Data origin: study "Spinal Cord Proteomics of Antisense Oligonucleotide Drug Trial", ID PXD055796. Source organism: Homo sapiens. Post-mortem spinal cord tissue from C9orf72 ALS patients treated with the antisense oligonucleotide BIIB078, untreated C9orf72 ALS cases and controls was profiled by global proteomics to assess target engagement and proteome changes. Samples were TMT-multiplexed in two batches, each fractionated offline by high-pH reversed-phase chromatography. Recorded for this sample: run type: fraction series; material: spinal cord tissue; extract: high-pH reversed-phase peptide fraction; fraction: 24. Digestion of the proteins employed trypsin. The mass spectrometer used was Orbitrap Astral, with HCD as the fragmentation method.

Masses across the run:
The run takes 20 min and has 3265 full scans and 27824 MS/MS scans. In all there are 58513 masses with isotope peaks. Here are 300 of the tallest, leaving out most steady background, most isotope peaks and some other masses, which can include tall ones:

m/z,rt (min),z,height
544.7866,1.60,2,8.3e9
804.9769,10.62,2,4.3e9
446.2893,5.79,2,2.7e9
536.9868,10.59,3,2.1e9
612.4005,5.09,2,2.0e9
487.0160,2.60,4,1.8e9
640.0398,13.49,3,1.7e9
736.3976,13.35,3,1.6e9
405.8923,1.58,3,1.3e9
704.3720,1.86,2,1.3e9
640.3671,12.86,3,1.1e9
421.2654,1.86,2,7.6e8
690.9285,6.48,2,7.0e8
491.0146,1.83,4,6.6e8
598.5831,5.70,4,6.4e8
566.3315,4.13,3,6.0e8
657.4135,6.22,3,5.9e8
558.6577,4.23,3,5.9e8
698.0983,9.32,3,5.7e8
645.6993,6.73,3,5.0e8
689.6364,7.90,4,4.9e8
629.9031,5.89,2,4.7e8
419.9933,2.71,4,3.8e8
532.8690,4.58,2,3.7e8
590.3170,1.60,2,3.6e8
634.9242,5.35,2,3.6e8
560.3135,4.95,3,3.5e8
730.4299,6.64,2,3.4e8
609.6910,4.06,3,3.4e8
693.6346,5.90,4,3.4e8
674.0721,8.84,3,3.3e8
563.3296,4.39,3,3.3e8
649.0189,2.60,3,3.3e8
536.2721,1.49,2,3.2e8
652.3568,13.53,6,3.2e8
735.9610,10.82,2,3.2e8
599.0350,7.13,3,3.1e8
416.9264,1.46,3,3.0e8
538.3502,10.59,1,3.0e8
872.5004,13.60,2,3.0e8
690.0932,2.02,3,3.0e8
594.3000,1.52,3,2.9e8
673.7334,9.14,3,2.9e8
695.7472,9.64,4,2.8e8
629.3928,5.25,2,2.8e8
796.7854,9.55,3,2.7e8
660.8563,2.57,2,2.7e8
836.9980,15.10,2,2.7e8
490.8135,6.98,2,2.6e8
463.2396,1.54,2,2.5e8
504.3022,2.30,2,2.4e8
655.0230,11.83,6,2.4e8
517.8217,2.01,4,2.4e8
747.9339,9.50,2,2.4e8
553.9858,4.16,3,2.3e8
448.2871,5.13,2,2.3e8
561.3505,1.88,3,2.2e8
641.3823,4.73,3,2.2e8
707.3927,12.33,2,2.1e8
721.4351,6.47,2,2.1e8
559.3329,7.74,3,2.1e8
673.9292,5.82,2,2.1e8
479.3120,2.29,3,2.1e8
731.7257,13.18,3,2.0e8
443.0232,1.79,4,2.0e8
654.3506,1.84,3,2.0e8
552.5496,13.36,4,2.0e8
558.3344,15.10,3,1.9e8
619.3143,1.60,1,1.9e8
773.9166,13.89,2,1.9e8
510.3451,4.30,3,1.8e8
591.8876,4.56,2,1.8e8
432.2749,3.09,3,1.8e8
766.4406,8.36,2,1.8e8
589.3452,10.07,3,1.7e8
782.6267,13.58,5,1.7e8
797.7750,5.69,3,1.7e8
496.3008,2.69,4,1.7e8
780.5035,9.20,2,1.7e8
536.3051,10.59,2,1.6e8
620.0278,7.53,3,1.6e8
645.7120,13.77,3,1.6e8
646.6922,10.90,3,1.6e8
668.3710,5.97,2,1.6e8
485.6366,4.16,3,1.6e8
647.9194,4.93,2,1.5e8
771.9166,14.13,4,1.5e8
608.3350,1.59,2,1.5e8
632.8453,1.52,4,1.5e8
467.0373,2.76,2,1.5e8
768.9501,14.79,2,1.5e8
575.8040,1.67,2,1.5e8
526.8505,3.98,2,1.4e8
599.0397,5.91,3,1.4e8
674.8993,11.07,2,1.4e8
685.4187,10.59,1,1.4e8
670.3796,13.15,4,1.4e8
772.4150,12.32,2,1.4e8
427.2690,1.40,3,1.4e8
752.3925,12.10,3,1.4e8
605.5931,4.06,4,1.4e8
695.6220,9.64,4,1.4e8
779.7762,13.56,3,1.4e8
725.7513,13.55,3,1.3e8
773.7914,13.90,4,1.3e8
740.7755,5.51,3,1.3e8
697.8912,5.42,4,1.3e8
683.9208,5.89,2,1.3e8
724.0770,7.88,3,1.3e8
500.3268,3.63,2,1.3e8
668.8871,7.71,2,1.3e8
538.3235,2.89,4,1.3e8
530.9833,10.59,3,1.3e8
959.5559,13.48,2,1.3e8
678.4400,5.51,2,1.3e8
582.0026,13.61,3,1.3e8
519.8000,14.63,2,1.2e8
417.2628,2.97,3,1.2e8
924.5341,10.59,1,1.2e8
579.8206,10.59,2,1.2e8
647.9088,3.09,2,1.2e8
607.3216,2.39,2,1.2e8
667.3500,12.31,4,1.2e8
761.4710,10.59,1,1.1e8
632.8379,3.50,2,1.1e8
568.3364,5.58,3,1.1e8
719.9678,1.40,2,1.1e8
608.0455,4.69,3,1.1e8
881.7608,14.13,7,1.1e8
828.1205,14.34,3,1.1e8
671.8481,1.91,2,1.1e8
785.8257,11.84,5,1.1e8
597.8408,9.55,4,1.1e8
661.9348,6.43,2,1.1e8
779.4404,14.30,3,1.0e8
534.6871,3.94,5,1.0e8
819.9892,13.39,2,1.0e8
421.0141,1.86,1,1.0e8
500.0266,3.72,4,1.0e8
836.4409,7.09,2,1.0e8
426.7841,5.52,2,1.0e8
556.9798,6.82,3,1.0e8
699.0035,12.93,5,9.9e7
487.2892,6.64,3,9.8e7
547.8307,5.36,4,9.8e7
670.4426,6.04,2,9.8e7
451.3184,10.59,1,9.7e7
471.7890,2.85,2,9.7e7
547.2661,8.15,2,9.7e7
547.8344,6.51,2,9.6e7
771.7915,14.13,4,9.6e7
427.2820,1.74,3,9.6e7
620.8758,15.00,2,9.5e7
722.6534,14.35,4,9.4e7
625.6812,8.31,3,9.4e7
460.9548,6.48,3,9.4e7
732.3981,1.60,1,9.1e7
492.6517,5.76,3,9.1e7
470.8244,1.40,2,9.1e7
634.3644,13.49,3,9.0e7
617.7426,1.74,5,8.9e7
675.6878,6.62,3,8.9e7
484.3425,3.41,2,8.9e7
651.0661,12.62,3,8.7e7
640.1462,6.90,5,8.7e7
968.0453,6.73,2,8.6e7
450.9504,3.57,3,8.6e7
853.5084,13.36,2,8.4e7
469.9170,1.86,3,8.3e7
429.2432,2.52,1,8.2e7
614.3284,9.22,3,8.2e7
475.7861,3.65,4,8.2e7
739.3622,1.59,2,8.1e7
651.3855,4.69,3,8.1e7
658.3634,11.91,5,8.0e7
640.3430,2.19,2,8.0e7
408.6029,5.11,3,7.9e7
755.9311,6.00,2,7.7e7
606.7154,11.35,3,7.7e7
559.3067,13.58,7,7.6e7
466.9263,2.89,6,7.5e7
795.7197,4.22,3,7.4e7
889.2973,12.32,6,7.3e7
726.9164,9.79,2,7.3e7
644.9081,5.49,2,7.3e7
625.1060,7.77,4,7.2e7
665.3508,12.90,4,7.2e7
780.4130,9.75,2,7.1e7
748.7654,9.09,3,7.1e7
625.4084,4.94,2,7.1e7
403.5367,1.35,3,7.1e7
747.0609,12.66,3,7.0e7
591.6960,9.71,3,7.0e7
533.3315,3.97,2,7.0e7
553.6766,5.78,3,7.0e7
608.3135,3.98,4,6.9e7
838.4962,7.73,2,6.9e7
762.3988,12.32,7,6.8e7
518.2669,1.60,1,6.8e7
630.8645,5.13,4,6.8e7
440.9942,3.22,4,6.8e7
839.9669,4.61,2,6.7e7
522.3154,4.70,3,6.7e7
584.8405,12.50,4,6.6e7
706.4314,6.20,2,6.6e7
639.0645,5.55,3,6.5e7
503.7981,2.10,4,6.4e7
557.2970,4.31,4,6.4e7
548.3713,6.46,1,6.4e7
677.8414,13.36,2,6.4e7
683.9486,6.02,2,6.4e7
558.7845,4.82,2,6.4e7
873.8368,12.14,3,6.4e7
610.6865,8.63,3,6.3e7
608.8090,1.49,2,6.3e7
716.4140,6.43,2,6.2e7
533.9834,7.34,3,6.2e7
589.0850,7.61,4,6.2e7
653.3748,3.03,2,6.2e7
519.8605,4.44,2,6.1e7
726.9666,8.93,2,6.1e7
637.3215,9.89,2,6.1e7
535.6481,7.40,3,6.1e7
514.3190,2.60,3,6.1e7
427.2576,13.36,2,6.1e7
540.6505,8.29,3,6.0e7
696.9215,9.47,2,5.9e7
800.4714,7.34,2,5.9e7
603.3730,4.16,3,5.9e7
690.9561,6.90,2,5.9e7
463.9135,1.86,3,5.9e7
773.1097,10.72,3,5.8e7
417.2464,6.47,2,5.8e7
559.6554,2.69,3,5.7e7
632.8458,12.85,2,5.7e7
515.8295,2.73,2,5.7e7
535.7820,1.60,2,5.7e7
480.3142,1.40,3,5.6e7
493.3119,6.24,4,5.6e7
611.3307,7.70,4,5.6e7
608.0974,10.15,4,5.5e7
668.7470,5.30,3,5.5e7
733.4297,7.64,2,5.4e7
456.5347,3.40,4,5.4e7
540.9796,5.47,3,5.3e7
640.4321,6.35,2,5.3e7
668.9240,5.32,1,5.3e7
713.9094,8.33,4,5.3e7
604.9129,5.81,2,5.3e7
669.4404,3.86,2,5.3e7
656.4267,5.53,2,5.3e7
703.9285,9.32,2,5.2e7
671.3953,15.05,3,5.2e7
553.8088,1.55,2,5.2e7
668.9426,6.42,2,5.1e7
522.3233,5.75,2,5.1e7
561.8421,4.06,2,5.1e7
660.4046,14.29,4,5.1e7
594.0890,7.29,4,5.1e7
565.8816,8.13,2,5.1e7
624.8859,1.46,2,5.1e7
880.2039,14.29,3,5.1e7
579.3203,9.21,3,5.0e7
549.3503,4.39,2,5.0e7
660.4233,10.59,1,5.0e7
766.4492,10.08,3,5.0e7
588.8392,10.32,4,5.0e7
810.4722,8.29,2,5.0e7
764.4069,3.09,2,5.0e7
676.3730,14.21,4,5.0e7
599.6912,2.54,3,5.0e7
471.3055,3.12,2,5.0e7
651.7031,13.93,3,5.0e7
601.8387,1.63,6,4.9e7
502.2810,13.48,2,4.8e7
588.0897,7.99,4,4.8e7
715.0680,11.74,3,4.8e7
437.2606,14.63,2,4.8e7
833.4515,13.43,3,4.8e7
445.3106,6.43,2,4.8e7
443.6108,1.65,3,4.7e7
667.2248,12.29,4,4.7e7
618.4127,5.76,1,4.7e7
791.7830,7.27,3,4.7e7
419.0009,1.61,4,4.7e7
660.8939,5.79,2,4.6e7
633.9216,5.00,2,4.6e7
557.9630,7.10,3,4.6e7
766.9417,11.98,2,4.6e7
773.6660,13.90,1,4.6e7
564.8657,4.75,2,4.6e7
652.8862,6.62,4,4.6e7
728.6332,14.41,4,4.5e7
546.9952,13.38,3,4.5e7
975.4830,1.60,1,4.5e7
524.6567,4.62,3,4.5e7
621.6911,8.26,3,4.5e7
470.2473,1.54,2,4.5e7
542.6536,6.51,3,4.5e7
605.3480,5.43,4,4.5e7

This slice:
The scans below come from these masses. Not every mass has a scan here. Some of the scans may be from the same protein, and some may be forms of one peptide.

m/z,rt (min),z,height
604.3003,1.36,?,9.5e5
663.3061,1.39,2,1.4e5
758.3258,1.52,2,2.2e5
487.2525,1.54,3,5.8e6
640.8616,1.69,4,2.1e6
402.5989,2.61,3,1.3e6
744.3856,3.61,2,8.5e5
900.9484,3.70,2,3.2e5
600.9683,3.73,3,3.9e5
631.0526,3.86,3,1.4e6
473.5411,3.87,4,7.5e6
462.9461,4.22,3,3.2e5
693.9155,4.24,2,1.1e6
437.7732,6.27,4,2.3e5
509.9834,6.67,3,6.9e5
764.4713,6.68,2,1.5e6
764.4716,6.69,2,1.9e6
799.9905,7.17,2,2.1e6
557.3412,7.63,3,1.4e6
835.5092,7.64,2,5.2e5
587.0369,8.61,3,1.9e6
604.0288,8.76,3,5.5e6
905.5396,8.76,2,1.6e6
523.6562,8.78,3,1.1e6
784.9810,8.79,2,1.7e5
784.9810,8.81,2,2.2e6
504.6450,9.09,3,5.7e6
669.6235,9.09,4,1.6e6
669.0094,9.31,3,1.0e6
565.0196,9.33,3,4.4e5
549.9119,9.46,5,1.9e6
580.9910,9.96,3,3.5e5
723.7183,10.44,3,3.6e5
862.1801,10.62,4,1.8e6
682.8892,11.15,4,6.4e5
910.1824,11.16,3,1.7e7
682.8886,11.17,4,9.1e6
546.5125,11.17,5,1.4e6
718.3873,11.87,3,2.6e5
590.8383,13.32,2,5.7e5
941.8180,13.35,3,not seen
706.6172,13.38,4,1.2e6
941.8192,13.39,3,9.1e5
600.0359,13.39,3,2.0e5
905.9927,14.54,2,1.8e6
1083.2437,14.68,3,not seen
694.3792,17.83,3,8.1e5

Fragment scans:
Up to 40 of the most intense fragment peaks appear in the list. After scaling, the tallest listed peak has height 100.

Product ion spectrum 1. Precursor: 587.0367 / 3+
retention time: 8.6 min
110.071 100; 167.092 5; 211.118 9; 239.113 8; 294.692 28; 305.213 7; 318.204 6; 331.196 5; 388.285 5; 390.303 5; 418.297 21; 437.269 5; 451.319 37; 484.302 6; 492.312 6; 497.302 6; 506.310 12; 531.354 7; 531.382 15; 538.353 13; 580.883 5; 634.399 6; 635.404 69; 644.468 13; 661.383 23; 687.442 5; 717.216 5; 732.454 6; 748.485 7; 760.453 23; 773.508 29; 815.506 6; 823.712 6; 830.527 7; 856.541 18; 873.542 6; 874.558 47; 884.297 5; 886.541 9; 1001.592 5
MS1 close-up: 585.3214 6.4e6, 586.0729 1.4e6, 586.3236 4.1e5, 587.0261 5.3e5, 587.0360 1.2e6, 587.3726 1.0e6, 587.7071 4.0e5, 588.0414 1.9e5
Assignments: 110.071 -> immonium H, 211.118 -> TH-CO internal, 239.113 -> TH internal, 305.213 -> cleaved tag, 318.204 -> y3^2, 390.303 -> a1, 418.297 -> b1, 451.319 -> y1, 497.302 -> b6-H2O^2, 506.310 -> b6^2, 531.382 -> b2, 538.353 -> y2, 635.404 -> y3, 644.468 -> b3, 748.485 -> y4, 773.508 -> b4, 856.541 -> b5-H2O, 874.558 -> b5
Peptide matches:
* [TMTpro]-LLLETHLPSK[TMTpro] 99%
Probable second peptide in the scan: [TMTpro]-LDQVIAGAVHK[TMTpro], charge 3, m/z 587.03; its peaks: 661.383 -> b3, 687.442 -> y3, 760.453 -> b4, 815.506 -> y5, 886.541 -> y6, 1001.592 -> b7

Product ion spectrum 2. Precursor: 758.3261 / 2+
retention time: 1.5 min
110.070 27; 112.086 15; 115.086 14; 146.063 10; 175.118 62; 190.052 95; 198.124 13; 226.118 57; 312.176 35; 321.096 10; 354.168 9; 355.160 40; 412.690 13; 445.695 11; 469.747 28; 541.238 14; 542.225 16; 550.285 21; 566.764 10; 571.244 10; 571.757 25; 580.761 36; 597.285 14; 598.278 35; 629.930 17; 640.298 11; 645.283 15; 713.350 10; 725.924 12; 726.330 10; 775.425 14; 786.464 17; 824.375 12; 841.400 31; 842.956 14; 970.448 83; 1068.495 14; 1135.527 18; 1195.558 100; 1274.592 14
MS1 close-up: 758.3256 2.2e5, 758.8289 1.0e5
Assignments: 110.070 -> immonium H, 112.086 -> immonium R-NH3, 175.118 -> y1, 190.052 -> b1, 198.124 -> PQ-CO internal, 226.118 -> PQ internal, 312.176 -> y2, 321.096 -> b2, 355.160 -> PQE internal, 412.690 -> y6-NH3^2, 541.238 -> y8-NH3^2, 550.285 -> y4, 598.278 -> y9^2, 713.350 -> y5, 726.330 -> p-CH4SO^2, 824.375 -> y6-NH3, 841.400 -> y6, 970.448 -> y7, 1195.558 -> y9
Peptide matches:
* [Acetyl]-M[Oxidation]MPQEQYTHHR 90%
* [Acetyl]-MM[Oxidation]PQEQYTHHR 5%
Localization is not certain.

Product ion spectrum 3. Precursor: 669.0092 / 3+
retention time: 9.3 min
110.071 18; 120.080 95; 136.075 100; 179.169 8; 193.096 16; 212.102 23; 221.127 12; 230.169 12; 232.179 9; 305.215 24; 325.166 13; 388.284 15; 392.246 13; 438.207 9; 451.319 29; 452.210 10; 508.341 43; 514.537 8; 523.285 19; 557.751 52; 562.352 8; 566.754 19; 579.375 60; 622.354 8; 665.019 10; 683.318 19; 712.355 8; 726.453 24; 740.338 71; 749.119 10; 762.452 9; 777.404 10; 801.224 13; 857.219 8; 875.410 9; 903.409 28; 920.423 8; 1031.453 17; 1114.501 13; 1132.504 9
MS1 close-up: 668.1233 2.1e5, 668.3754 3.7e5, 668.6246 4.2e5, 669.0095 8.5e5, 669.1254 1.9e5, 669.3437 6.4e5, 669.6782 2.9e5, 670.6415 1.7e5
Assignments: 120.080 -> immonium F, 136.075 -> immonium Y, 305.215 -> cleaved tag, 392.246 -> b1, 451.319 -> y1, 508.341 -> y2, 523.285 -> b2, 562.352 -> y3-NH3, 579.375 -> y3, 683.318 -> b3, 726.453 -> y4, 740.338 -> b4, 875.410 -> a5, 903.409 -> b5, 1031.453 -> b6, 1114.501 -> b7-H2O, 1132.504 -> b7
Peptide matches:
* [TMTpro]-SMC[Carbamidomethyl]GYQTFFAGK[TMTpro] 99%

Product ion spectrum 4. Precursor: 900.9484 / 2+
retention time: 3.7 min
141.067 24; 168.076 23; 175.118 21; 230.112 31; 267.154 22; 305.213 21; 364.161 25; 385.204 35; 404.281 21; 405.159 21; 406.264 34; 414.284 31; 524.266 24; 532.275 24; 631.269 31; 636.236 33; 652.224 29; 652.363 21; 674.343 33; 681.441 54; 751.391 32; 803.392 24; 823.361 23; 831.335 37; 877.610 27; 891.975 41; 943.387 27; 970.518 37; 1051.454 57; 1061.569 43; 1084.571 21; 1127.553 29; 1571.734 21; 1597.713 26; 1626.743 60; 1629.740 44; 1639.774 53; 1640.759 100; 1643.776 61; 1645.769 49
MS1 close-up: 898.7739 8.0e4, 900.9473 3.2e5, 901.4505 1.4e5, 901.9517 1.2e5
Assignments: 175.118 -> y1, 305.213 -> cleaved tag, 406.264 -> b1, 674.343 -> y5, 751.391 -> b4-H2O, 803.392 -> y6, 1127.553 -> b7
Peptide matches:
* [TMTpro]-TEFSTQEEEQLR 90%

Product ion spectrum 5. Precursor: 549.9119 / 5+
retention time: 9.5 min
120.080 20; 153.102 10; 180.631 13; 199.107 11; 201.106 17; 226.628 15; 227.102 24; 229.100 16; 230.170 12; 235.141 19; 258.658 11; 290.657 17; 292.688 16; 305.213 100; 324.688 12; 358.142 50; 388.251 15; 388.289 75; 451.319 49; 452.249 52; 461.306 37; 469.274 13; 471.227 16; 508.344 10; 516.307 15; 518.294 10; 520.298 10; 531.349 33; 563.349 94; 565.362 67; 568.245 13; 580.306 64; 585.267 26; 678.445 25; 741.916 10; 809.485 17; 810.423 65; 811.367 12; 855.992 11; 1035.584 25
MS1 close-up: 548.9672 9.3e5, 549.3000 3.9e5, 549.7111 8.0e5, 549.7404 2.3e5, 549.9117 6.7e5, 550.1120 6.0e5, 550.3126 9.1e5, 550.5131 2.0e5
Assignments: 199.107 -> PE-CO internal, 201.106 -> PM-CO internal, 227.102 -> PE internal, 229.100 -> PM internal, 305.213 -> cleaved tag, 358.142 -> PME internal, 451.319 -> y1, 452.249 -> b1, 471.227 -> PMEI internal, 516.307 -> b2-CH4SO, 518.294 -> y6^2, 563.349 -> b4^2, 565.362 -> y2, 580.306 -> b2, 585.267 -> PMEIN internal, 678.445 -> y3, 741.916 -> b7^2, 809.485 -> y4, 810.423 -> y11^2, 1035.584 -> y6
Peptide matches:
* [TMTpro]-M[Oxidation]QLK[TMTpro]PMEINPEMLNK[TMTpro] with an M+1 precursor 99%

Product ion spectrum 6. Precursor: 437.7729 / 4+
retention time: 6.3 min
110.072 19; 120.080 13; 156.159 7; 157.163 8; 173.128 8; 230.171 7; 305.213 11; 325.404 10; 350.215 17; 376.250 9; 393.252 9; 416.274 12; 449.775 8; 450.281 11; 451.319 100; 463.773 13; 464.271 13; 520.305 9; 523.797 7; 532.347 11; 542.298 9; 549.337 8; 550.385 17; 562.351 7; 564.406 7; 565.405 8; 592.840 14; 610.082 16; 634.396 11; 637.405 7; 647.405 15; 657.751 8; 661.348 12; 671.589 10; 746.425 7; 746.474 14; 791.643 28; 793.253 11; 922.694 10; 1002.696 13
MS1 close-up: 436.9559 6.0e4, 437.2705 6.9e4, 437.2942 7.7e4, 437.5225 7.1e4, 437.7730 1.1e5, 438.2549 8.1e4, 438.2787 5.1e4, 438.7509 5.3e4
Assignments: 110.072 -> immonium H, 305.213 -> cleaved tag, 350.215 -> b4^2, 451.319 -> y1, 463.773 -> b6^2, 464.271 -> b6^2 13C, 520.305 -> b7^2, 562.351 -> b3, 564.406 -> y2, 565.405 -> y2 13C
Peptide matches:
* [TMTpro]-GVTHLNISGLK[TMTpro] with an M+1 precursor 99%

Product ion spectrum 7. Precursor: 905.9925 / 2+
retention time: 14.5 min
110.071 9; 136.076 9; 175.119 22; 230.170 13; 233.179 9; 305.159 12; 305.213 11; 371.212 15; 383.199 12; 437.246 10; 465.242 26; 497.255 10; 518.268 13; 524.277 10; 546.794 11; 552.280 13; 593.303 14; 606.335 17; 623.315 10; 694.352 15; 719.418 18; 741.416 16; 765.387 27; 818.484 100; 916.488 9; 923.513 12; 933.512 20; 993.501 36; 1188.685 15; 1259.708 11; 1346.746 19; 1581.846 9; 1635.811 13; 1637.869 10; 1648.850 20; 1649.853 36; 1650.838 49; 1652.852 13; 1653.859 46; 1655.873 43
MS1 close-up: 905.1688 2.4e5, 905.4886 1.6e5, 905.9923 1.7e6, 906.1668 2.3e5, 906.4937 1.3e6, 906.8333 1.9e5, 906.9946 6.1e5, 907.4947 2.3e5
Assignments: 175.119 -> y1, 305.159 -> y2-NH3, 305.213 -> cleaved tag, 437.246 -> a1, 465.242 -> b1, 518.268 -> y4-NH3, 524.277 -> a2, 552.280 -> b2, 606.335 -> y5, 623.315 -> b3, 694.352 -> b4, 719.418 -> y6, 765.387 -> b5, 818.484 -> y7, 916.488 -> y8-NH3, 933.512 -> y8, 993.501 -> b7, 1188.685 -> y11, 1259.708 -> y12, 1346.746 -> y13
Peptide matches:
* [TMTpro]-C[Carbamidomethyl]SAAALDVLANVFR 99%

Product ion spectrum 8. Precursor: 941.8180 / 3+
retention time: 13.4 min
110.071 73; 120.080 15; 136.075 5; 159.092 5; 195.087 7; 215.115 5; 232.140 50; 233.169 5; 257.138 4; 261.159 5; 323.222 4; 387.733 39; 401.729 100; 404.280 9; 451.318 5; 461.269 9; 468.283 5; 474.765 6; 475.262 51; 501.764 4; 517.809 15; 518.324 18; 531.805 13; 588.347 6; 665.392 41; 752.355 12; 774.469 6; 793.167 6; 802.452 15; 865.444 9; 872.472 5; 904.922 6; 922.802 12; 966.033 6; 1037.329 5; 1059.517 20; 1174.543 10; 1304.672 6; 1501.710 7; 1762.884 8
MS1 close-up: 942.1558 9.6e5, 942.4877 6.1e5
Assignments: 110.071 -> immonium H, 120.080 -> immonium F, 136.075 -> immonium Y, 195.087 -> GH internal, 215.115 -> y2-NH3, 232.140 -> y2, 261.159 -> FI internal, 401.729 -> b4^2, 404.280 -> b1, 475.262 -> b5^2, 518.324 -> b2, 531.805 -> b6^2, 588.347 -> b7^2, 665.392 -> b3, 752.355 -> y6, 802.452 -> b4, 865.444 -> y7, 1059.517 -> y9, 1174.543 -> y10, 1501.710 -> y13
Peptide matches:
* [TMTpro]-VNFHFILFNNVDGHLYELDGR 99%

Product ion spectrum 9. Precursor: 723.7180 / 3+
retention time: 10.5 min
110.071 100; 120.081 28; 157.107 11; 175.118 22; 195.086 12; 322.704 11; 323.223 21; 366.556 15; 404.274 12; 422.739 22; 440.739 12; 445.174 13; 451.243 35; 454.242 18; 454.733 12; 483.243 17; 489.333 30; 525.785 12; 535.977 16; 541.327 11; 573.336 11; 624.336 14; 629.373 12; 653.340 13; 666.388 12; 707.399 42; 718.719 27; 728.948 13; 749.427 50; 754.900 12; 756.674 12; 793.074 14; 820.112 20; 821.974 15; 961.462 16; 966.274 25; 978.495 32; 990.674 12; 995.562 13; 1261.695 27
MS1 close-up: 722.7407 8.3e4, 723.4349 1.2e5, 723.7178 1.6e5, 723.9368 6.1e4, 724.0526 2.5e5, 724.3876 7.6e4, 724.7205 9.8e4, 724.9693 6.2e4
Assignments: 110.071 -> immonium H, 120.081 -> immonium F, 157.107 -> y1-H2O, 175.118 -> y1, 195.086 -> HG internal, 454.733 -> b5^2, 483.243 -> b6^2, 624.336 -> b3, 707.399 -> b4-CH4SO, 749.427 -> y7, 961.462 -> y9-NH3, 978.495 -> y9, 1261.695 -> y12
Peptide matches:
* [TMTpro]-TM[Oxidation]AFHGLLNDGTVGIFR 90%

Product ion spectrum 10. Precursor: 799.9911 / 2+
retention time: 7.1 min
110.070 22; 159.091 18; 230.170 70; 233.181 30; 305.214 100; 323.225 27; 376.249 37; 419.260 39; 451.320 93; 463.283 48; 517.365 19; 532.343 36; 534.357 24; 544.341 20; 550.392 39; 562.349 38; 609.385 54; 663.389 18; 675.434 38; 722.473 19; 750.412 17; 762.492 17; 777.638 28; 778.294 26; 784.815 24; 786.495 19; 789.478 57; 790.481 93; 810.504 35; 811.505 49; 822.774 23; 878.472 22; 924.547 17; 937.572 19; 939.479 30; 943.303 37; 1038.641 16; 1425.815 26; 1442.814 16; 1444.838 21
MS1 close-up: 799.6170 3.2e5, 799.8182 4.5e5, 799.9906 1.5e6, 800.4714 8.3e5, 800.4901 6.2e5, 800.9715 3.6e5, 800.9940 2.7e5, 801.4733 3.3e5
Assignments: 305.214 -> cleaved tag, 376.249 -> b1, 451.320 -> y1, 463.283 -> b2, 534.357 -> a3, 544.341 -> b3-H2O, 550.392 -> y2, 562.349 -> b3, 675.434 -> b4, 789.478 -> b5, 810.504 -> y4, 924.547 -> y5
Peptide matches:
* [TMTpro]-ASVLNPYVK[TMTpro] 99%

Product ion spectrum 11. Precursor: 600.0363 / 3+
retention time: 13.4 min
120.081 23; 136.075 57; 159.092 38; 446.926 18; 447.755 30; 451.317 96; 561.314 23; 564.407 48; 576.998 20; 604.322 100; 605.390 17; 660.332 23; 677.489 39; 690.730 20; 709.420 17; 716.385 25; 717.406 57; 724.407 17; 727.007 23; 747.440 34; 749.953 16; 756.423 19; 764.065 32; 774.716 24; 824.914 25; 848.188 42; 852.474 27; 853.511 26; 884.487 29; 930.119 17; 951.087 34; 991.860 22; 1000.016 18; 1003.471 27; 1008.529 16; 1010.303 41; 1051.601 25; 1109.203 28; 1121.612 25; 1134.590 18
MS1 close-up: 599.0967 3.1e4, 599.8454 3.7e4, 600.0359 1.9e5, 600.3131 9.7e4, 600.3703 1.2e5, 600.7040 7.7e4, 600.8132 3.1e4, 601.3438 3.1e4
Assignments: 136.075 -> immonium Y, 451.317 -> y1, 564.407 -> y2, 604.322 -> b3, 677.489 -> y3, 717.406 -> b4, 1008.529 -> b6, 1121.612 -> b7
Peptide matches:
* [TMTpro]-PSDLYQIILK[TMTpro] 99%

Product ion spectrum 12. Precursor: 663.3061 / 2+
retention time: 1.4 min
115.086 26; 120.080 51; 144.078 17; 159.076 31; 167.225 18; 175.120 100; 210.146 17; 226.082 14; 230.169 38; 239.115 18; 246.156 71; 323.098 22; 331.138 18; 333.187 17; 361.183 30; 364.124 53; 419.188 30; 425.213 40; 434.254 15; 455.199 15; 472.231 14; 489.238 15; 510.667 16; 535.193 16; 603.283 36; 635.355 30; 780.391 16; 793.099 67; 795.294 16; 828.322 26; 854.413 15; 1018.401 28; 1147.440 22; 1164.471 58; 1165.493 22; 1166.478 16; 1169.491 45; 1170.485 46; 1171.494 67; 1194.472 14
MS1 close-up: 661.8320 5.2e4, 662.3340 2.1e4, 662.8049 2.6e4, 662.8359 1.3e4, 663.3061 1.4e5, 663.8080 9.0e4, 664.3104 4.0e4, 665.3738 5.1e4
Assignments: 175.120 -> y1, 246.156 -> y2, 361.183 -> y3, 434.254 -> b1, 489.238 -> y4, 603.283 -> y5
Peptide matches:
* [TMTpro]-EC[Carbamidomethyl]ENQDAR 99%

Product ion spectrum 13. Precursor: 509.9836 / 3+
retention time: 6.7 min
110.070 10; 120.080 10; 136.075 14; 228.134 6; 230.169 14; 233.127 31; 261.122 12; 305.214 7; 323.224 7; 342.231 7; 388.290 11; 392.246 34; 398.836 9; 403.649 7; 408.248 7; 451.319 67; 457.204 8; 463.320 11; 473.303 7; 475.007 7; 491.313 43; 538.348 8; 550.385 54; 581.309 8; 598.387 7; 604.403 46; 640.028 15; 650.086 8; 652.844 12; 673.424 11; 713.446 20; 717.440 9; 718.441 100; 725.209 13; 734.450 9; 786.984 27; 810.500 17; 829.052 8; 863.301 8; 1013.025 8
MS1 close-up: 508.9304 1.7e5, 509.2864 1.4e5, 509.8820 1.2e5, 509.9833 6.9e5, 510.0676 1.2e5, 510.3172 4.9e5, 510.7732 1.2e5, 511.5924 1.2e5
Relative to scan 10, this peptide measures about 71.04 Da lighter. Shared peaks include that scan's y1, y2 and y4. Moved by the same mass: scan 10's b2 to 392.246 (b1 here), b3 to 491.313 (b2 here), b4 to 604.403 (b3 here), b5 to 718.441 (b4 here).
Assignments: 136.075 -> immonium Y, 228.134 -> LN internal, 233.127 -> PY-CO internal, 261.122 -> PY internal, 305.214 -> cleaved tag, 392.246 -> b1, 451.319 -> y1, 463.320 -> a2, 473.303 -> b2-H2O, 491.313 -> b2, 550.385 -> y2, 604.403 -> b3, 713.446 -> y3, 718.441 -> b4, 810.500 -> y4
Peptide matches:
* [TMTpro]-SVLNPYVK[TMTpro] 99%

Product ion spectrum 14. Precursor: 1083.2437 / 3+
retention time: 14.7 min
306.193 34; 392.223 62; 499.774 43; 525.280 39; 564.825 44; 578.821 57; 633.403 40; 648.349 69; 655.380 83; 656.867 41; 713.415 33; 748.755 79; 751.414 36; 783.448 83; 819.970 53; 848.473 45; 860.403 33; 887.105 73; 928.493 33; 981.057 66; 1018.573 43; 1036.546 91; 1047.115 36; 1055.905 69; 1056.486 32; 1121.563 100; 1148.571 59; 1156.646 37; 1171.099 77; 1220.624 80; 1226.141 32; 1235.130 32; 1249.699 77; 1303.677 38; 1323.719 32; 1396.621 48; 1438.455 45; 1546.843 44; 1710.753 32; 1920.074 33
Assignments: 392.223 -> b4^2, 578.821 -> b7^2, 655.380 -> b3, 783.448 -> b4, 848.473 -> b12^2, 1121.563 -> y10, 1156.646 -> b7, 1220.624 -> y11, 1323.719 -> b9-NH3
Peptide matches:
* [TMTpro]-NHVQPYIPSILEALM[Oxidation]VPTSQGFTEVR with an M+1 precursor 60%
* something unlisted 40%

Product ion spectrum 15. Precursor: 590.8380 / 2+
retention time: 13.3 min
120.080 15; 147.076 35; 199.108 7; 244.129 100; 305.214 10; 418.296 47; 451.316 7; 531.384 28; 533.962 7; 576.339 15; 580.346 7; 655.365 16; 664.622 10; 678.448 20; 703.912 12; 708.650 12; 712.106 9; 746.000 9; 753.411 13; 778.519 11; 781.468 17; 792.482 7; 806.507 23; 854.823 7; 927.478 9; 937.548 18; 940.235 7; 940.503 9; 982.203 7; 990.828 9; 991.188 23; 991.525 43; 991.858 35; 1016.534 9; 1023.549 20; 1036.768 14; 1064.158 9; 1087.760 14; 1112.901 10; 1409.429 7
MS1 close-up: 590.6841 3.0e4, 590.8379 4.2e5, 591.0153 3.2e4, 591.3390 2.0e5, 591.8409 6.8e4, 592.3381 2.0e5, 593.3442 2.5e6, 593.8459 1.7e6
Assignments: 120.080 -> immonium F, 147.076 -> y1, 244.129 -> y2, 305.214 -> cleaved tag, 418.296 -> b1, 531.384 -> b2, 678.448 -> b3, 778.519 -> a4, 806.507 -> b4, 937.548 -> b5
Peptide matches:
* [TMTpro]-LIFQMPQ 98%

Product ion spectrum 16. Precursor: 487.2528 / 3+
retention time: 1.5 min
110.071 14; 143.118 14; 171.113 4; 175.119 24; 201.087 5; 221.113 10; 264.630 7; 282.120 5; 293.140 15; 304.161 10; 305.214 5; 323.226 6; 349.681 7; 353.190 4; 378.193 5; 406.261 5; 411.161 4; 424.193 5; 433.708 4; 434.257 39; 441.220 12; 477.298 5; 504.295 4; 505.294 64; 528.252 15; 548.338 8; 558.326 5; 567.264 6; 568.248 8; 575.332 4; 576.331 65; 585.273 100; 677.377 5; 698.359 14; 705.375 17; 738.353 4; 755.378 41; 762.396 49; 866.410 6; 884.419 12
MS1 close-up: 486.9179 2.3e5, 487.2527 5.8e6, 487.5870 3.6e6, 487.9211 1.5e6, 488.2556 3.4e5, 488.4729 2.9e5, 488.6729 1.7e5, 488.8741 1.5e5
Assignments: 110.071 -> immonium H, 175.119 -> y1, 221.113 -> y3^2, 304.161 -> y2, 305.214 -> cleaved tag, 424.193 -> y3-NH3, 433.708 -> y7-H2O^2, 441.220 -> y3, 548.338 -> a3, 576.331 -> b3, 866.410 -> y7-H2O, 884.419 -> y7
Peptide matches:
* [TMTpro]-GDVSVQEHER 45%
* something unlisted 55%

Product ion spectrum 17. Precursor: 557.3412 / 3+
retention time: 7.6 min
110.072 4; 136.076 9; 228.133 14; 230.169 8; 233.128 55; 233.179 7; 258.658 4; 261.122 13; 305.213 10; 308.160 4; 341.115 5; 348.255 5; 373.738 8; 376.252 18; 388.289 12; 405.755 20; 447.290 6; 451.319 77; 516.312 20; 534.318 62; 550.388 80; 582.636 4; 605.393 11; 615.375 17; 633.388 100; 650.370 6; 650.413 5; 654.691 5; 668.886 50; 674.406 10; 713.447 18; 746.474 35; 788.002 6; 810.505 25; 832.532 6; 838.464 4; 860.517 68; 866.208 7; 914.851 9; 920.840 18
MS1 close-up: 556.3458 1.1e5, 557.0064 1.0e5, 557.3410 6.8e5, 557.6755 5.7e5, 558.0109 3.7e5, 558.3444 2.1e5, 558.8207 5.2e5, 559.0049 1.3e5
Against scan 10, this peptide measures about 71.03 Da heavier. Shared peaks include scan 10's b1, y1, y2 and y4. Shifted by that mass: scan 10's b2 to 534.318 (b3 here), b3 to 633.388 (b4 here), b4 to 746.474 (b5 here), b5 to 860.517 (b6 here).
Assignments: 136.076 -> immonium Y, 228.133 -> LN internal, 233.128 -> PY-CO internal, 261.122 -> PY internal, 305.213 -> cleaved tag, 348.255 -> a1, 376.252 -> b1, 405.755 -> y4^2, 447.290 -> b2, 451.319 -> y1, 516.312 -> b3-H2O, 534.318 -> b3, 550.388 -> y2, 605.393 -> a4, 615.375 -> b4-H2O, 633.388 -> b4, 713.447 -> y3, 746.474 -> b5, 810.505 -> y4, 860.517 -> b6
Peptide matches:
* [TMTpro]-AASVLNPYVK[TMTpro] 99%

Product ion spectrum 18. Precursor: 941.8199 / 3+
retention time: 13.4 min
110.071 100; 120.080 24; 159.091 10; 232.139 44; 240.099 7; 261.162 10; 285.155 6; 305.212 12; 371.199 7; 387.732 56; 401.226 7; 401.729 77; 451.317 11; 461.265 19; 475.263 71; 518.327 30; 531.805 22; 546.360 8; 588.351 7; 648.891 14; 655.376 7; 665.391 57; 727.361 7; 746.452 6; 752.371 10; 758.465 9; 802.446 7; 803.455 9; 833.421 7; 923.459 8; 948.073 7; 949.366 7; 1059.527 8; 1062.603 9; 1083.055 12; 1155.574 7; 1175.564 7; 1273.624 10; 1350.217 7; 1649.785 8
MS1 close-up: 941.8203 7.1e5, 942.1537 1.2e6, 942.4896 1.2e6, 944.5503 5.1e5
Same precursor as scan 8 and at about the same time. Recurring here: scan 8's b4, b4^2, b5^2, b6^2, b7^2, y2, y6 and y9.
Assignments: 110.071 -> immonium H, 120.080 -> immonium F, 232.139 -> y2, 305.212 -> cleaved tag, 401.729 -> b4^2, 475.263 -> b5^2, 518.327 -> b2, 531.805 -> b6^2, 588.351 -> b7^2, 665.391 -> b3, 752.371 -> y6, 802.446 -> b4, 1059.527 -> y9, 1062.603 -> b6, 1273.624 -> y11
Peptide matches:
* [TMTpro]-VNFHFILFNNVDGHLYELDGR 99%

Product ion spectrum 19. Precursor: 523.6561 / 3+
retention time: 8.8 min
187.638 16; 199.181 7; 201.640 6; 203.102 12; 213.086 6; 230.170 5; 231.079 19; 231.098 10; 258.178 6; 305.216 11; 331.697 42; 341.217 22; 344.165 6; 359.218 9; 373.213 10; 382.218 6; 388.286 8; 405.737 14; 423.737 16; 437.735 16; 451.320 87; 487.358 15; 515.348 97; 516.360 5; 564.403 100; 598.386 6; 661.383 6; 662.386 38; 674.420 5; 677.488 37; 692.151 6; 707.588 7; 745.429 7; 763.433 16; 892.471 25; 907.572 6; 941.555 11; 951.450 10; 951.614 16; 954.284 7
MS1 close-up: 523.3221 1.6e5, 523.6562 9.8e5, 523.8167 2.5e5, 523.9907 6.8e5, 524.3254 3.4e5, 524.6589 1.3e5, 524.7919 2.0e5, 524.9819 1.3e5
Assignments: 203.102 -> TE-CO internal, 213.086 -> TE-H2O internal, 231.098 -> TE internal, 305.216 -> cleaved tag, 451.320 -> y1, 487.358 -> a2, 515.348 -> b2, 564.403 -> y2, 598.386 -> b3-CH4SO, 662.386 -> b3, 677.488 -> y3, 745.429 -> b4-H2O, 763.433 -> b4, 892.471 -> b5, 907.572 -> y5, 941.555 -> b6-CH4SO
Peptide matches:
* [TMTpro]-PLM[Oxidation]TELLK[TMTpro] 99%

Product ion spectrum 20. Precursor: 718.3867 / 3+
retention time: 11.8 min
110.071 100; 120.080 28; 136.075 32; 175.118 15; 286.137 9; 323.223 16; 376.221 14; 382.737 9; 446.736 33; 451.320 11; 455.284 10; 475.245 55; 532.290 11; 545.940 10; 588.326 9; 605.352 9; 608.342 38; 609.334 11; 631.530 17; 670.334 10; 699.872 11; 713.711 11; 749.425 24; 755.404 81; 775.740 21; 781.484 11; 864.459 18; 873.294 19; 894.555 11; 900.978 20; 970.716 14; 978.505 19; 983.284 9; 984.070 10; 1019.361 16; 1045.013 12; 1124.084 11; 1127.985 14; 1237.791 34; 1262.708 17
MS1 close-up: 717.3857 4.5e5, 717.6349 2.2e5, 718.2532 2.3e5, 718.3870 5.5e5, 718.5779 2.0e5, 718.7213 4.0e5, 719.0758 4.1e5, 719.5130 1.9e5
Relative to scan 9, the neutral mass is about 15.99 Da lighter. Shared peaks include scan 9's y1, y7 and y9. Moved by the same mass, divided by the ion's charge: that scan's b3 to 608.342, b5^2 to 446.736, b6^2 to 475.245.
Assignments: 110.071 -> immonium H, 120.080 -> immonium F, 175.118 -> y1, 446.736 -> b5^2, 475.245 -> b6^2, 588.326 -> b8^2, 608.342 -> b3, 699.872 -> y13^2, 749.425 -> y7, 755.404 -> b4, 864.459 -> y8, 978.505 -> y9
Peptide matches:
* [TMTpro]-TMAFHGLLNDGTVGIFR 99%

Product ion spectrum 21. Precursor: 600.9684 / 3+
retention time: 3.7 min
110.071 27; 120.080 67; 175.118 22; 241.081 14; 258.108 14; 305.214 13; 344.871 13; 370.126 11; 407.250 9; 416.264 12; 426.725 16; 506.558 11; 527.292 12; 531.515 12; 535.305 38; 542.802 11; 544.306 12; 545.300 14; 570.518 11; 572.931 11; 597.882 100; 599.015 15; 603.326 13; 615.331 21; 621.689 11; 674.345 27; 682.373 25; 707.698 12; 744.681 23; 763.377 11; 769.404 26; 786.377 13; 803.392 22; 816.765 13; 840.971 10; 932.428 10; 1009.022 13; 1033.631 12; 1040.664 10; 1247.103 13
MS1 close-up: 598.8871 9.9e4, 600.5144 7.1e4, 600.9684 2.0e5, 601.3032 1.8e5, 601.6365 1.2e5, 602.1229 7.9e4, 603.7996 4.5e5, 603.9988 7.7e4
The same neutral mass as scan 4, in a different charge state and at about the same time. Recurring here: that scan's y1, y5 and y6.
Assignments: 120.080 -> immonium F, 175.118 -> y1, 305.214 -> cleaved tag, 416.264 -> y3, 527.292 -> y4-H2O, 535.305 -> b2, 545.300 -> y4, 674.345 -> y5, 682.373 -> b3, 769.404 -> b4, 803.392 -> y6
Peptide matches:
* [TMTpro]-TEFSTQEEEQLR 99%

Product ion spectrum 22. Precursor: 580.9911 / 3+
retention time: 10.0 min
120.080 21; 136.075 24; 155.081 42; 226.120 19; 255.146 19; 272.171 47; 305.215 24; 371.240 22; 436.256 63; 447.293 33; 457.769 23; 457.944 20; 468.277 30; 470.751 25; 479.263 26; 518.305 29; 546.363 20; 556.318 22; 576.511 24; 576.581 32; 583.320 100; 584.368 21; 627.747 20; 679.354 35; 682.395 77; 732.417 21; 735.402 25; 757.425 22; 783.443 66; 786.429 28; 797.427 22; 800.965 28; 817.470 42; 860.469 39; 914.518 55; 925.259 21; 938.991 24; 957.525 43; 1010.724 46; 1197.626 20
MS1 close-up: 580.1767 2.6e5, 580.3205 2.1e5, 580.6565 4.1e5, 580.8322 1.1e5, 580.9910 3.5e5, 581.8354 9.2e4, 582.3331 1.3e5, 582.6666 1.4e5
Assignments: 120.080 -> immonium F, 226.120 -> PGA internal, 255.146 -> y2-NH3, 272.171 -> y2, 305.215 -> cleaved tag, 371.240 -> y3, 436.256 -> b1, 518.305 -> y4, 583.320 -> b2, 682.395 -> b3, 783.443 -> b4
Peptide matches:
* [TMTpro]-MFVTPGAGRFVPR with an M+2 precursor 90%

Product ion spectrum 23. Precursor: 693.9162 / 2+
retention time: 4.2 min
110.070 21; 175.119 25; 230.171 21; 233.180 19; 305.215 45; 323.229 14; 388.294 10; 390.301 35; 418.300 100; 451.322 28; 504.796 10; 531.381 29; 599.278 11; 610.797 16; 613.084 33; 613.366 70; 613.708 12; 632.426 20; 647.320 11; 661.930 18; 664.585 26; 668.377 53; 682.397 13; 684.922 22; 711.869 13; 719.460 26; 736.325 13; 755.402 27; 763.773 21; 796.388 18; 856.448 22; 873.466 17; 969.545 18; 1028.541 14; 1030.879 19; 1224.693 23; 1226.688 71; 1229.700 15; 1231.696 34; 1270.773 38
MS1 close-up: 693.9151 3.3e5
Assignments: 305.215 -> cleaved tag, 390.301 -> a1, 418.300 -> b1, 451.322 -> y1, 531.381 -> b2, 632.426 -> b3, 668.377 -> y3, 684.922 -> p-H2O^2, 719.460 -> b4, 755.402 -> y4, 856.448 -> y5, 969.545 -> y6
Peptide matches:
* [TMTpro]-LITSGC[Carbamidomethyl]K[TMTpro] 98%

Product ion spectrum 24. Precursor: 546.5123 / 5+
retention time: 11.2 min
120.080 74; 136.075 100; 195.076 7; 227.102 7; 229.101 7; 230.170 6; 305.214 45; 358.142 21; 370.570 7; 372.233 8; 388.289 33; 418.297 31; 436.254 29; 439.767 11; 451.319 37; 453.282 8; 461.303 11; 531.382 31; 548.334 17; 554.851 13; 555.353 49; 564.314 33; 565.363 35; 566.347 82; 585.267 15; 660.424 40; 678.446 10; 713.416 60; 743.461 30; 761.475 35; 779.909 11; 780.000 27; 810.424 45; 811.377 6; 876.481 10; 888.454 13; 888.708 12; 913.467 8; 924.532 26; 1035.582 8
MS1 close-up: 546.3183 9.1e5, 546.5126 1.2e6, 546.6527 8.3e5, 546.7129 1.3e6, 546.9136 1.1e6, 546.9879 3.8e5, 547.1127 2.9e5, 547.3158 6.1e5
Assignments: 305.214 -> cleaved tag, 358.142 -> PME internal, 436.254 -> b1, 451.319 -> y1, 548.334 -> y2-NH3, 555.353 -> b4^2, 564.314 -> b2, 565.363 -> y2, 585.267 -> PMEIN internal, 678.446 -> y3, 810.424 -> y11^2, 1035.582 -> y6
Peptide matches:
* [TMTpro]-MQLK[TMTpro]PMEINPEMLNK[TMTpro] 99%

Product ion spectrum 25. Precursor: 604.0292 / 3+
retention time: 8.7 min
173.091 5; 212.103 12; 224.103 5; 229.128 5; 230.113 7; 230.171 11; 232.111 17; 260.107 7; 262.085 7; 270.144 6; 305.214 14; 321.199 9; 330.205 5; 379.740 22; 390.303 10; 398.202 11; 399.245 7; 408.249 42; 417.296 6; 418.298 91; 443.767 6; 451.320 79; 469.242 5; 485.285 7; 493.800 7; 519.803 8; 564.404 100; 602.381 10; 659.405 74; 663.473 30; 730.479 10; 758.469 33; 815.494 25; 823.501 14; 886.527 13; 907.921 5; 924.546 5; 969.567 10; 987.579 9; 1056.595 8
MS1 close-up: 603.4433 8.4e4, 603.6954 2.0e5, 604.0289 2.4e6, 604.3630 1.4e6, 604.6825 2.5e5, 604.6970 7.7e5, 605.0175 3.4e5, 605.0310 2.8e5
Assignments: 173.091 -> AT internal, 212.103 -> GAT-H2O internal, 230.113 -> GAT internal, 232.111 -> C[Carbamidomethyl]V-CO internal, 260.107 -> C[Carbamidomethyl]V internal, 262.085 -> TC[Carbamidomethyl] internal, 305.214 -> cleaved tag, 390.303 -> a1, 398.202 -> PSGVG internal, 418.298 -> b1, 451.320 -> y1, 469.242 -> PSGVGA internal, 564.404 -> y2, 602.381 -> b3, 659.405 -> b4, 663.473 -> y3, 730.479 -> a5, 758.469 -> b5, 815.494 -> b6, 823.501 -> y4, 886.527 -> b7, 924.546 -> y5, 969.567 -> b8-H2O, 987.579 -> b8
Peptide matches:
* [TMTpro]-LPSGVGATC[Carbamidomethyl]VLK[TMTpro] 99%

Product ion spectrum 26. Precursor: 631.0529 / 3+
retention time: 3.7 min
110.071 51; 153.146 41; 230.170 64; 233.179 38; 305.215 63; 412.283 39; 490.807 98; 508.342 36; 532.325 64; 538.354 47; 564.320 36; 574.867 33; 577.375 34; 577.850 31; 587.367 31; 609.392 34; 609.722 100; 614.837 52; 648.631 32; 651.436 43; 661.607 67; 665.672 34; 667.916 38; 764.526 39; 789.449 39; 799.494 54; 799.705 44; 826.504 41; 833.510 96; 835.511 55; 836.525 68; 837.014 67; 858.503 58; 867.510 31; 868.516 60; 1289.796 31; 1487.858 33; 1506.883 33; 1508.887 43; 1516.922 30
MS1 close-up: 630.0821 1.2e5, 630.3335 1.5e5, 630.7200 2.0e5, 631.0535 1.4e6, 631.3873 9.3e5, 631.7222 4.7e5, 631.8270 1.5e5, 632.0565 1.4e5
Assignments: 305.215 -> cleaved tag, 490.807 -> b3^2, 538.354 -> y2, 564.320 -> b4^2, 609.722 -> p-CH4SO^3, 651.436 -> y3, 764.526 -> y4
Peptide matches:
* [TMTpro]-K[TMTpro]NEM[Oxidation]LLSK[TMTpro] 90%

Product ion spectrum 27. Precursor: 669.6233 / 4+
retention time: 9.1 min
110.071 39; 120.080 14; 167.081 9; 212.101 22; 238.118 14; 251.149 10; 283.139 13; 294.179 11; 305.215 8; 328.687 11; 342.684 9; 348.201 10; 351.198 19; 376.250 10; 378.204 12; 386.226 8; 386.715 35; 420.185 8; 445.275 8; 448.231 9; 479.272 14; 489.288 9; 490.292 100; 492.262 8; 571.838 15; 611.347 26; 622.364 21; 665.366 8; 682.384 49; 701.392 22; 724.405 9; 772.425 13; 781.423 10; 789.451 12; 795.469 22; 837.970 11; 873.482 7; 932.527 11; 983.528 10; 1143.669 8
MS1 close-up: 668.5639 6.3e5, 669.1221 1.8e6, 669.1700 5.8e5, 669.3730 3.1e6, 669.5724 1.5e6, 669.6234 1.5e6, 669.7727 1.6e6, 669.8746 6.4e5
Assignments: 110.071 -> immonium H, 120.080 -> immonium F, 212.101 -> NP internal, 251.149 -> LH internal, 283.139 -> PNA internal, 305.215 -> cleaved tag, 348.201 -> PLH internal, 376.250 -> b1, 490.292 -> b2, 571.838 -> y7^2, 611.347 -> y2, 622.364 -> y8^2, 682.384 -> y3, 701.392 -> b4, 724.405 -> y10^2, 772.425 -> b5, 795.469 -> y4, 932.527 -> y5
Peptide matches:
* [TMTpro]-ANPNARALN[Deamidated]GFTPLHIAC[Carbamidomethyl]K[TMTpro] with an M+1 precursor 85%
* something unlisted 15%

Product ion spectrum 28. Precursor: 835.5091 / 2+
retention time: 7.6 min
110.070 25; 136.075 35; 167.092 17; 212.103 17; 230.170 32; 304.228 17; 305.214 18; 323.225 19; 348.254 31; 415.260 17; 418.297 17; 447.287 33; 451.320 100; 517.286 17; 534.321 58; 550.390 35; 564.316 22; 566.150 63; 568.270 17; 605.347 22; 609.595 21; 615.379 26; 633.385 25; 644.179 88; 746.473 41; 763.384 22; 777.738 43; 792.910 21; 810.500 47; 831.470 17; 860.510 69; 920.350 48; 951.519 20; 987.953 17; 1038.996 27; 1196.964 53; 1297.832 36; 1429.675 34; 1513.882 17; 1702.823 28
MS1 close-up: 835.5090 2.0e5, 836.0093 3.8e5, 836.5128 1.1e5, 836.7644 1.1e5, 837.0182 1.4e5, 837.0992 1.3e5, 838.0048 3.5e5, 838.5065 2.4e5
The same neutral mass as scan 17, in a different charge state and at about the same time. The peaks in common include that scan's b2, b3, b4, b5, b6, y1, y2 and y4.
Assignments: 136.075 -> immonium Y, 305.214 -> cleaved tag, 348.254 -> a1, 447.287 -> b2, 451.320 -> y1, 534.321 -> b3, 550.390 -> y2, 615.379 -> b4-H2O, 633.385 -> b4, 746.473 -> b5, 810.500 -> y4, 860.510 -> b6
Peptide matches:
* [TMTpro]-AASVLNPYVK[TMTpro] 99%

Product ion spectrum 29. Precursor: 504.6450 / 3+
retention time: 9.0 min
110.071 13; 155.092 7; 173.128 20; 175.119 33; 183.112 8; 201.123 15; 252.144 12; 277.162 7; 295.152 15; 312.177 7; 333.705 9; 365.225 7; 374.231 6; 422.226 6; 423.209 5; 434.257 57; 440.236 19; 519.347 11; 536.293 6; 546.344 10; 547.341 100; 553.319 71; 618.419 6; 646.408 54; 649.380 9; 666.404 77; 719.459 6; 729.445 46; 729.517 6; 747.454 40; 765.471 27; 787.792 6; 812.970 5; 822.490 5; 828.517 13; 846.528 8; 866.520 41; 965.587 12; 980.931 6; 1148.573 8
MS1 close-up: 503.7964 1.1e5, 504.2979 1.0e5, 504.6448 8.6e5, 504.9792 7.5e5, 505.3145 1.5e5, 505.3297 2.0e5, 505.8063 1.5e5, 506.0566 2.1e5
Assignments: 110.071 -> immonium H, 173.128 -> VT-CO internal, 175.119 -> y1, 183.112 -> VT-H2O internal, 201.123 -> VT internal, 277.162 -> y4^2, 295.152 -> y2-NH3, 312.177 -> y2, 333.705 -> y5^2, 422.226 -> y3-H2O, 423.209 -> y3-NH3, 434.257 -> b1, 440.236 -> y3, 519.347 -> a2, 536.293 -> y4-NH3, 547.341 -> b2, 553.319 -> y4, 618.419 -> a3, 646.408 -> b3, 649.380 -> y5-NH3, 666.404 -> y5, 719.459 -> a4, 729.445 -> b4-H2O, 747.454 -> b4, 765.471 -> y6, 828.517 -> b5-H2O, 846.528 -> b5, 866.520 -> y7, 965.587 -> y8
Peptide matches:
* [TMTpro]-ELVTVLLQHR 99%

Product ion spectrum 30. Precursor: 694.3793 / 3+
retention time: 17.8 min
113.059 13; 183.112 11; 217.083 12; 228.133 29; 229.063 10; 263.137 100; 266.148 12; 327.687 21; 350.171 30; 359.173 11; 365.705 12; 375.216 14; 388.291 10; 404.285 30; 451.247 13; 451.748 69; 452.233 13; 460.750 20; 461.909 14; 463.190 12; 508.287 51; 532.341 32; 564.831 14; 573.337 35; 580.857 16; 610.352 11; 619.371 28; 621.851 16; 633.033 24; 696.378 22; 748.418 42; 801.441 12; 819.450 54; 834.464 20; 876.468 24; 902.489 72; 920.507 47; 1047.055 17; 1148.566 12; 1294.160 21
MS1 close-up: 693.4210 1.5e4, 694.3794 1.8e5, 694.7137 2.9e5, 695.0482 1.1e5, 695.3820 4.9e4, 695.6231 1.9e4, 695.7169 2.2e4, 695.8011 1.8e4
Assignments: 217.083 -> SE internal, 228.133 -> LN internal, 263.137 -> y2, 350.171 -> y3, 359.173 -> LNM internal, 404.285 -> b1, 532.341 -> b3, 619.371 -> b4, 748.418 -> b5, 801.441 -> b6-H2O, 819.450 -> b6, 902.489 -> b7-H2O, 920.507 -> b7
Peptide matches:
* [TMTpro]-VGASEATLLNMLNISPF 99%

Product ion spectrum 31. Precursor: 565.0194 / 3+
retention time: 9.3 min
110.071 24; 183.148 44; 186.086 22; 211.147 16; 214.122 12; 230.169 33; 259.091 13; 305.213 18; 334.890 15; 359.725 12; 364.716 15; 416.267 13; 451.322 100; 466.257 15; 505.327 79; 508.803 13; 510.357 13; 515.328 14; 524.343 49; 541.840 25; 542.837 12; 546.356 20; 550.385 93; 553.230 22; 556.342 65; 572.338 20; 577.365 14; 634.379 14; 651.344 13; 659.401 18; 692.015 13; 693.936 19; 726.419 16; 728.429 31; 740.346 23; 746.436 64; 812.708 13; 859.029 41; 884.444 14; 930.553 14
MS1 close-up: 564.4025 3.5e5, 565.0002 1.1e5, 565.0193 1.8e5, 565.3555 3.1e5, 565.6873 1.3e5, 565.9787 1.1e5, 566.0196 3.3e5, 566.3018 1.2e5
Assignments: 305.213 -> cleaved tag, 451.322 -> y1, 505.327 -> b2, 550.385 -> y2, 659.401 -> b4, 728.429 -> b5-H2O, 746.436 -> b5, 930.553 -> b7
Peptide matches:
* [TMTpro]-SLPGSLANVVK[TMTpro] 99%

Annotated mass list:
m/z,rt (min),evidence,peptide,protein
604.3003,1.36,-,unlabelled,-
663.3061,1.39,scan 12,[TMTpro]-EC[Carbamidomethyl]ENQDAR,VCAN
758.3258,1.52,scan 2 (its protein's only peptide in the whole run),[Acetyl]-M[Oxidation]MPQEQYTHHR (site uncertain),SGCD (or a close relative) (rests on one peptide)
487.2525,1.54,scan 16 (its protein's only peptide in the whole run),[TMTpro]-GDVSVQEHER (only a guess),"CNTN3, if the peptide is right (rests on one peptide)"
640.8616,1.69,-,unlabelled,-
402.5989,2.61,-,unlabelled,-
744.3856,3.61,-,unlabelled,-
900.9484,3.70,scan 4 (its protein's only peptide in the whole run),[TMTpro]-TEFSTQEEEQLR,PHYHD1 (rests on one peptide)
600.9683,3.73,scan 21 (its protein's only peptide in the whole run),[TMTpro]-TEFSTQEEEQLR,PHYHD1 (rests on one peptide)
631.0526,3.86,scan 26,[TMTpro]-K[TMTpro]NEM[Oxidation]LLSK[TMTpro],CCDC93
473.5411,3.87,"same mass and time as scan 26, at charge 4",[TMTpro]-K[TMTpro]NEM[Oxidation]LLSK[TMTpro],CCDC93
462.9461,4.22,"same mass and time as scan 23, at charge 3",[TMTpro]-LITSGC[Carbamidomethyl]K[TMTpro],TACC1
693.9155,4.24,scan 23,[TMTpro]-LITSGC[Carbamidomethyl]K[TMTpro],TACC1
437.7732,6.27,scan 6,[TMTpro]-GVTHLNISGLK[TMTpro] with an M+1 precursor,LRP1
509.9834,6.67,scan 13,[TMTpro]-SVLNPYVK[TMTpro],ATP5PO
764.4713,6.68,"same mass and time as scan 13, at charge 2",[TMTpro]-SVLNPYVK[TMTpro],ATP5PO
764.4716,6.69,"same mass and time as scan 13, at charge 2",[TMTpro]-SVLNPYVK[TMTpro],ATP5PO
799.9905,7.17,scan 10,[TMTpro]-ASVLNPYVK[TMTpro],ATP5PO
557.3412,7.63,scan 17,[TMTpro]-AASVLNPYVK[TMTpro],ATP5PO
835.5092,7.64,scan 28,[TMTpro]-AASVLNPYVK[TMTpro],ATP5PO
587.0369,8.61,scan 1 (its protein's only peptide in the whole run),[TMTpro]-LLLETHLPSK[TMTpro],NOP56 (rests on one peptide)
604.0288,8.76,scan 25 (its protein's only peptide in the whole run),[TMTpro]-LPSGVGATC[Carbamidomethyl]VLK[TMTpro],ABCA2 (rests on one peptide)
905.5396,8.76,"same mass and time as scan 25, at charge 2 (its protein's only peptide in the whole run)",[TMTpro]-LPSGVGATC[Carbamidomethyl]VLK[TMTpro],ABCA2 (rests on one peptide)
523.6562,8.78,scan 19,[TMTpro]-PLM[Oxidation]TELLK[TMTpro],TNPO2 (or a close relative)
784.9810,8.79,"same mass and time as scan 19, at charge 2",[TMTpro]-PLM[Oxidation]TELLK[TMTpro],TNPO2 (or a close relative)
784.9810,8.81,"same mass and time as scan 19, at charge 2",[TMTpro]-PLM[Oxidation]TELLK[TMTpro],TNPO2 (or a close relative)
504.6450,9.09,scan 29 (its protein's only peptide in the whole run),[TMTpro]-ELVTVLLQHR,ACBD6 (rests on one peptide)
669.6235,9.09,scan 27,[TMTpro]-ANPNARALN[Deamidated]GFTPLHIAC[Carbamidomethyl]K[TMTpro] with an M+1 precursor,ANK2
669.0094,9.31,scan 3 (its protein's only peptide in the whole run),[TMTpro]-SMC[Carbamidomethyl]GYQTFFAGK[TMTpro],GNS (rests on one peptide)
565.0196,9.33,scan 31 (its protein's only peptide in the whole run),[TMTpro]-SLPGSLANVVK[TMTpro],MMRN1 (rests on one peptide)
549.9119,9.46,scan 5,[TMTpro]-M[Oxidation]QLK[TMTpro]PMEINPEMLNK[TMTpro] with an M+1 precursor,UCHL1
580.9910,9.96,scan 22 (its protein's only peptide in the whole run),[TMTpro]-MFVTPGAGRFVPR with an M+2 precursor,DPYSL4 (rests on one peptide)
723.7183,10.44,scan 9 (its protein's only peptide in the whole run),[TMTpro]-TM[Oxidation]AFHGLLNDGTVGIFR,ZYG11B (rests on one peptide)
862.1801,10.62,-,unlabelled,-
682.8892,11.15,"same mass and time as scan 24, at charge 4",[TMTpro]-MQLK[TMTpro]PMEINPEMLNK[TMTpro],UCHL1
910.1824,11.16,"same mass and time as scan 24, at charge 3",[TMTpro]-MQLK[TMTpro]PMEINPEMLNK[TMTpro],UCHL1
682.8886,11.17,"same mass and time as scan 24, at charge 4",[TMTpro]-MQLK[TMTpro]PMEINPEMLNK[TMTpro],UCHL1
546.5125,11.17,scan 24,[TMTpro]-MQLK[TMTpro]PMEINPEMLNK[TMTpro],UCHL1
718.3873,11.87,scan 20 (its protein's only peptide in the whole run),[TMTpro]-TMAFHGLLNDGTVGIFR,ZYG11B (rests on one peptide)
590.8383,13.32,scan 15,[TMTpro]-LIFQMPQ,IQGAP1 (or a close relative)
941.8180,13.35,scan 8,[TMTpro]-VNFHFILFNNVDGHLYELDGR,UCHL1
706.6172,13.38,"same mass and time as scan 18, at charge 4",[TMTpro]-VNFHFILFNNVDGHLYELDGR,UCHL1
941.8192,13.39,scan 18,[TMTpro]-VNFHFILFNNVDGHLYELDGR,UCHL1
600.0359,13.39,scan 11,[TMTpro]-PSDLYQIILK[TMTpro],CAPN1
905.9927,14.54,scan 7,[TMTpro]-C[Carbamidomethyl]SAAALDVLANVFR,TNPO2
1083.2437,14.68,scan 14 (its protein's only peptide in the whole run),[TMTpro]-NHVQPYIPSILEALM[Oxidation]VPTSQGFTEVR with an M+1 precursor (uncertain),"NIBAN2, if the peptide is right (rests on one peptide)"
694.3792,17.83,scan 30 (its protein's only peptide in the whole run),[TMTpro]-VGASEATLLNMLNISPF,RPLP0P6 (or a close relative) (rests on one peptide)

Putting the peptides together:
- Scans 5, 8, 18 and 24: 2 peptides of Ubiquitin carboxyl-terminal hydrolase isozyme L1 (UCHL1, P09936). These scans cover residues 1-15 and 158-178 of its 223 residues.
- Scans 7 and 19: 2 peptides of Transportin-2 (TNPO2, O14787). These scans cover residues 375-388 and 477-484 of its 897 residues. 1 of the peptides could also come from a close relative.
- Scans 10, 13, 17 and 28: 3 peptides of ATP synthase peripheral stalk subunit OSCP, mitochondrial (ATP5PO, P48047). These scans cover residues 75-84 of its 213 residues.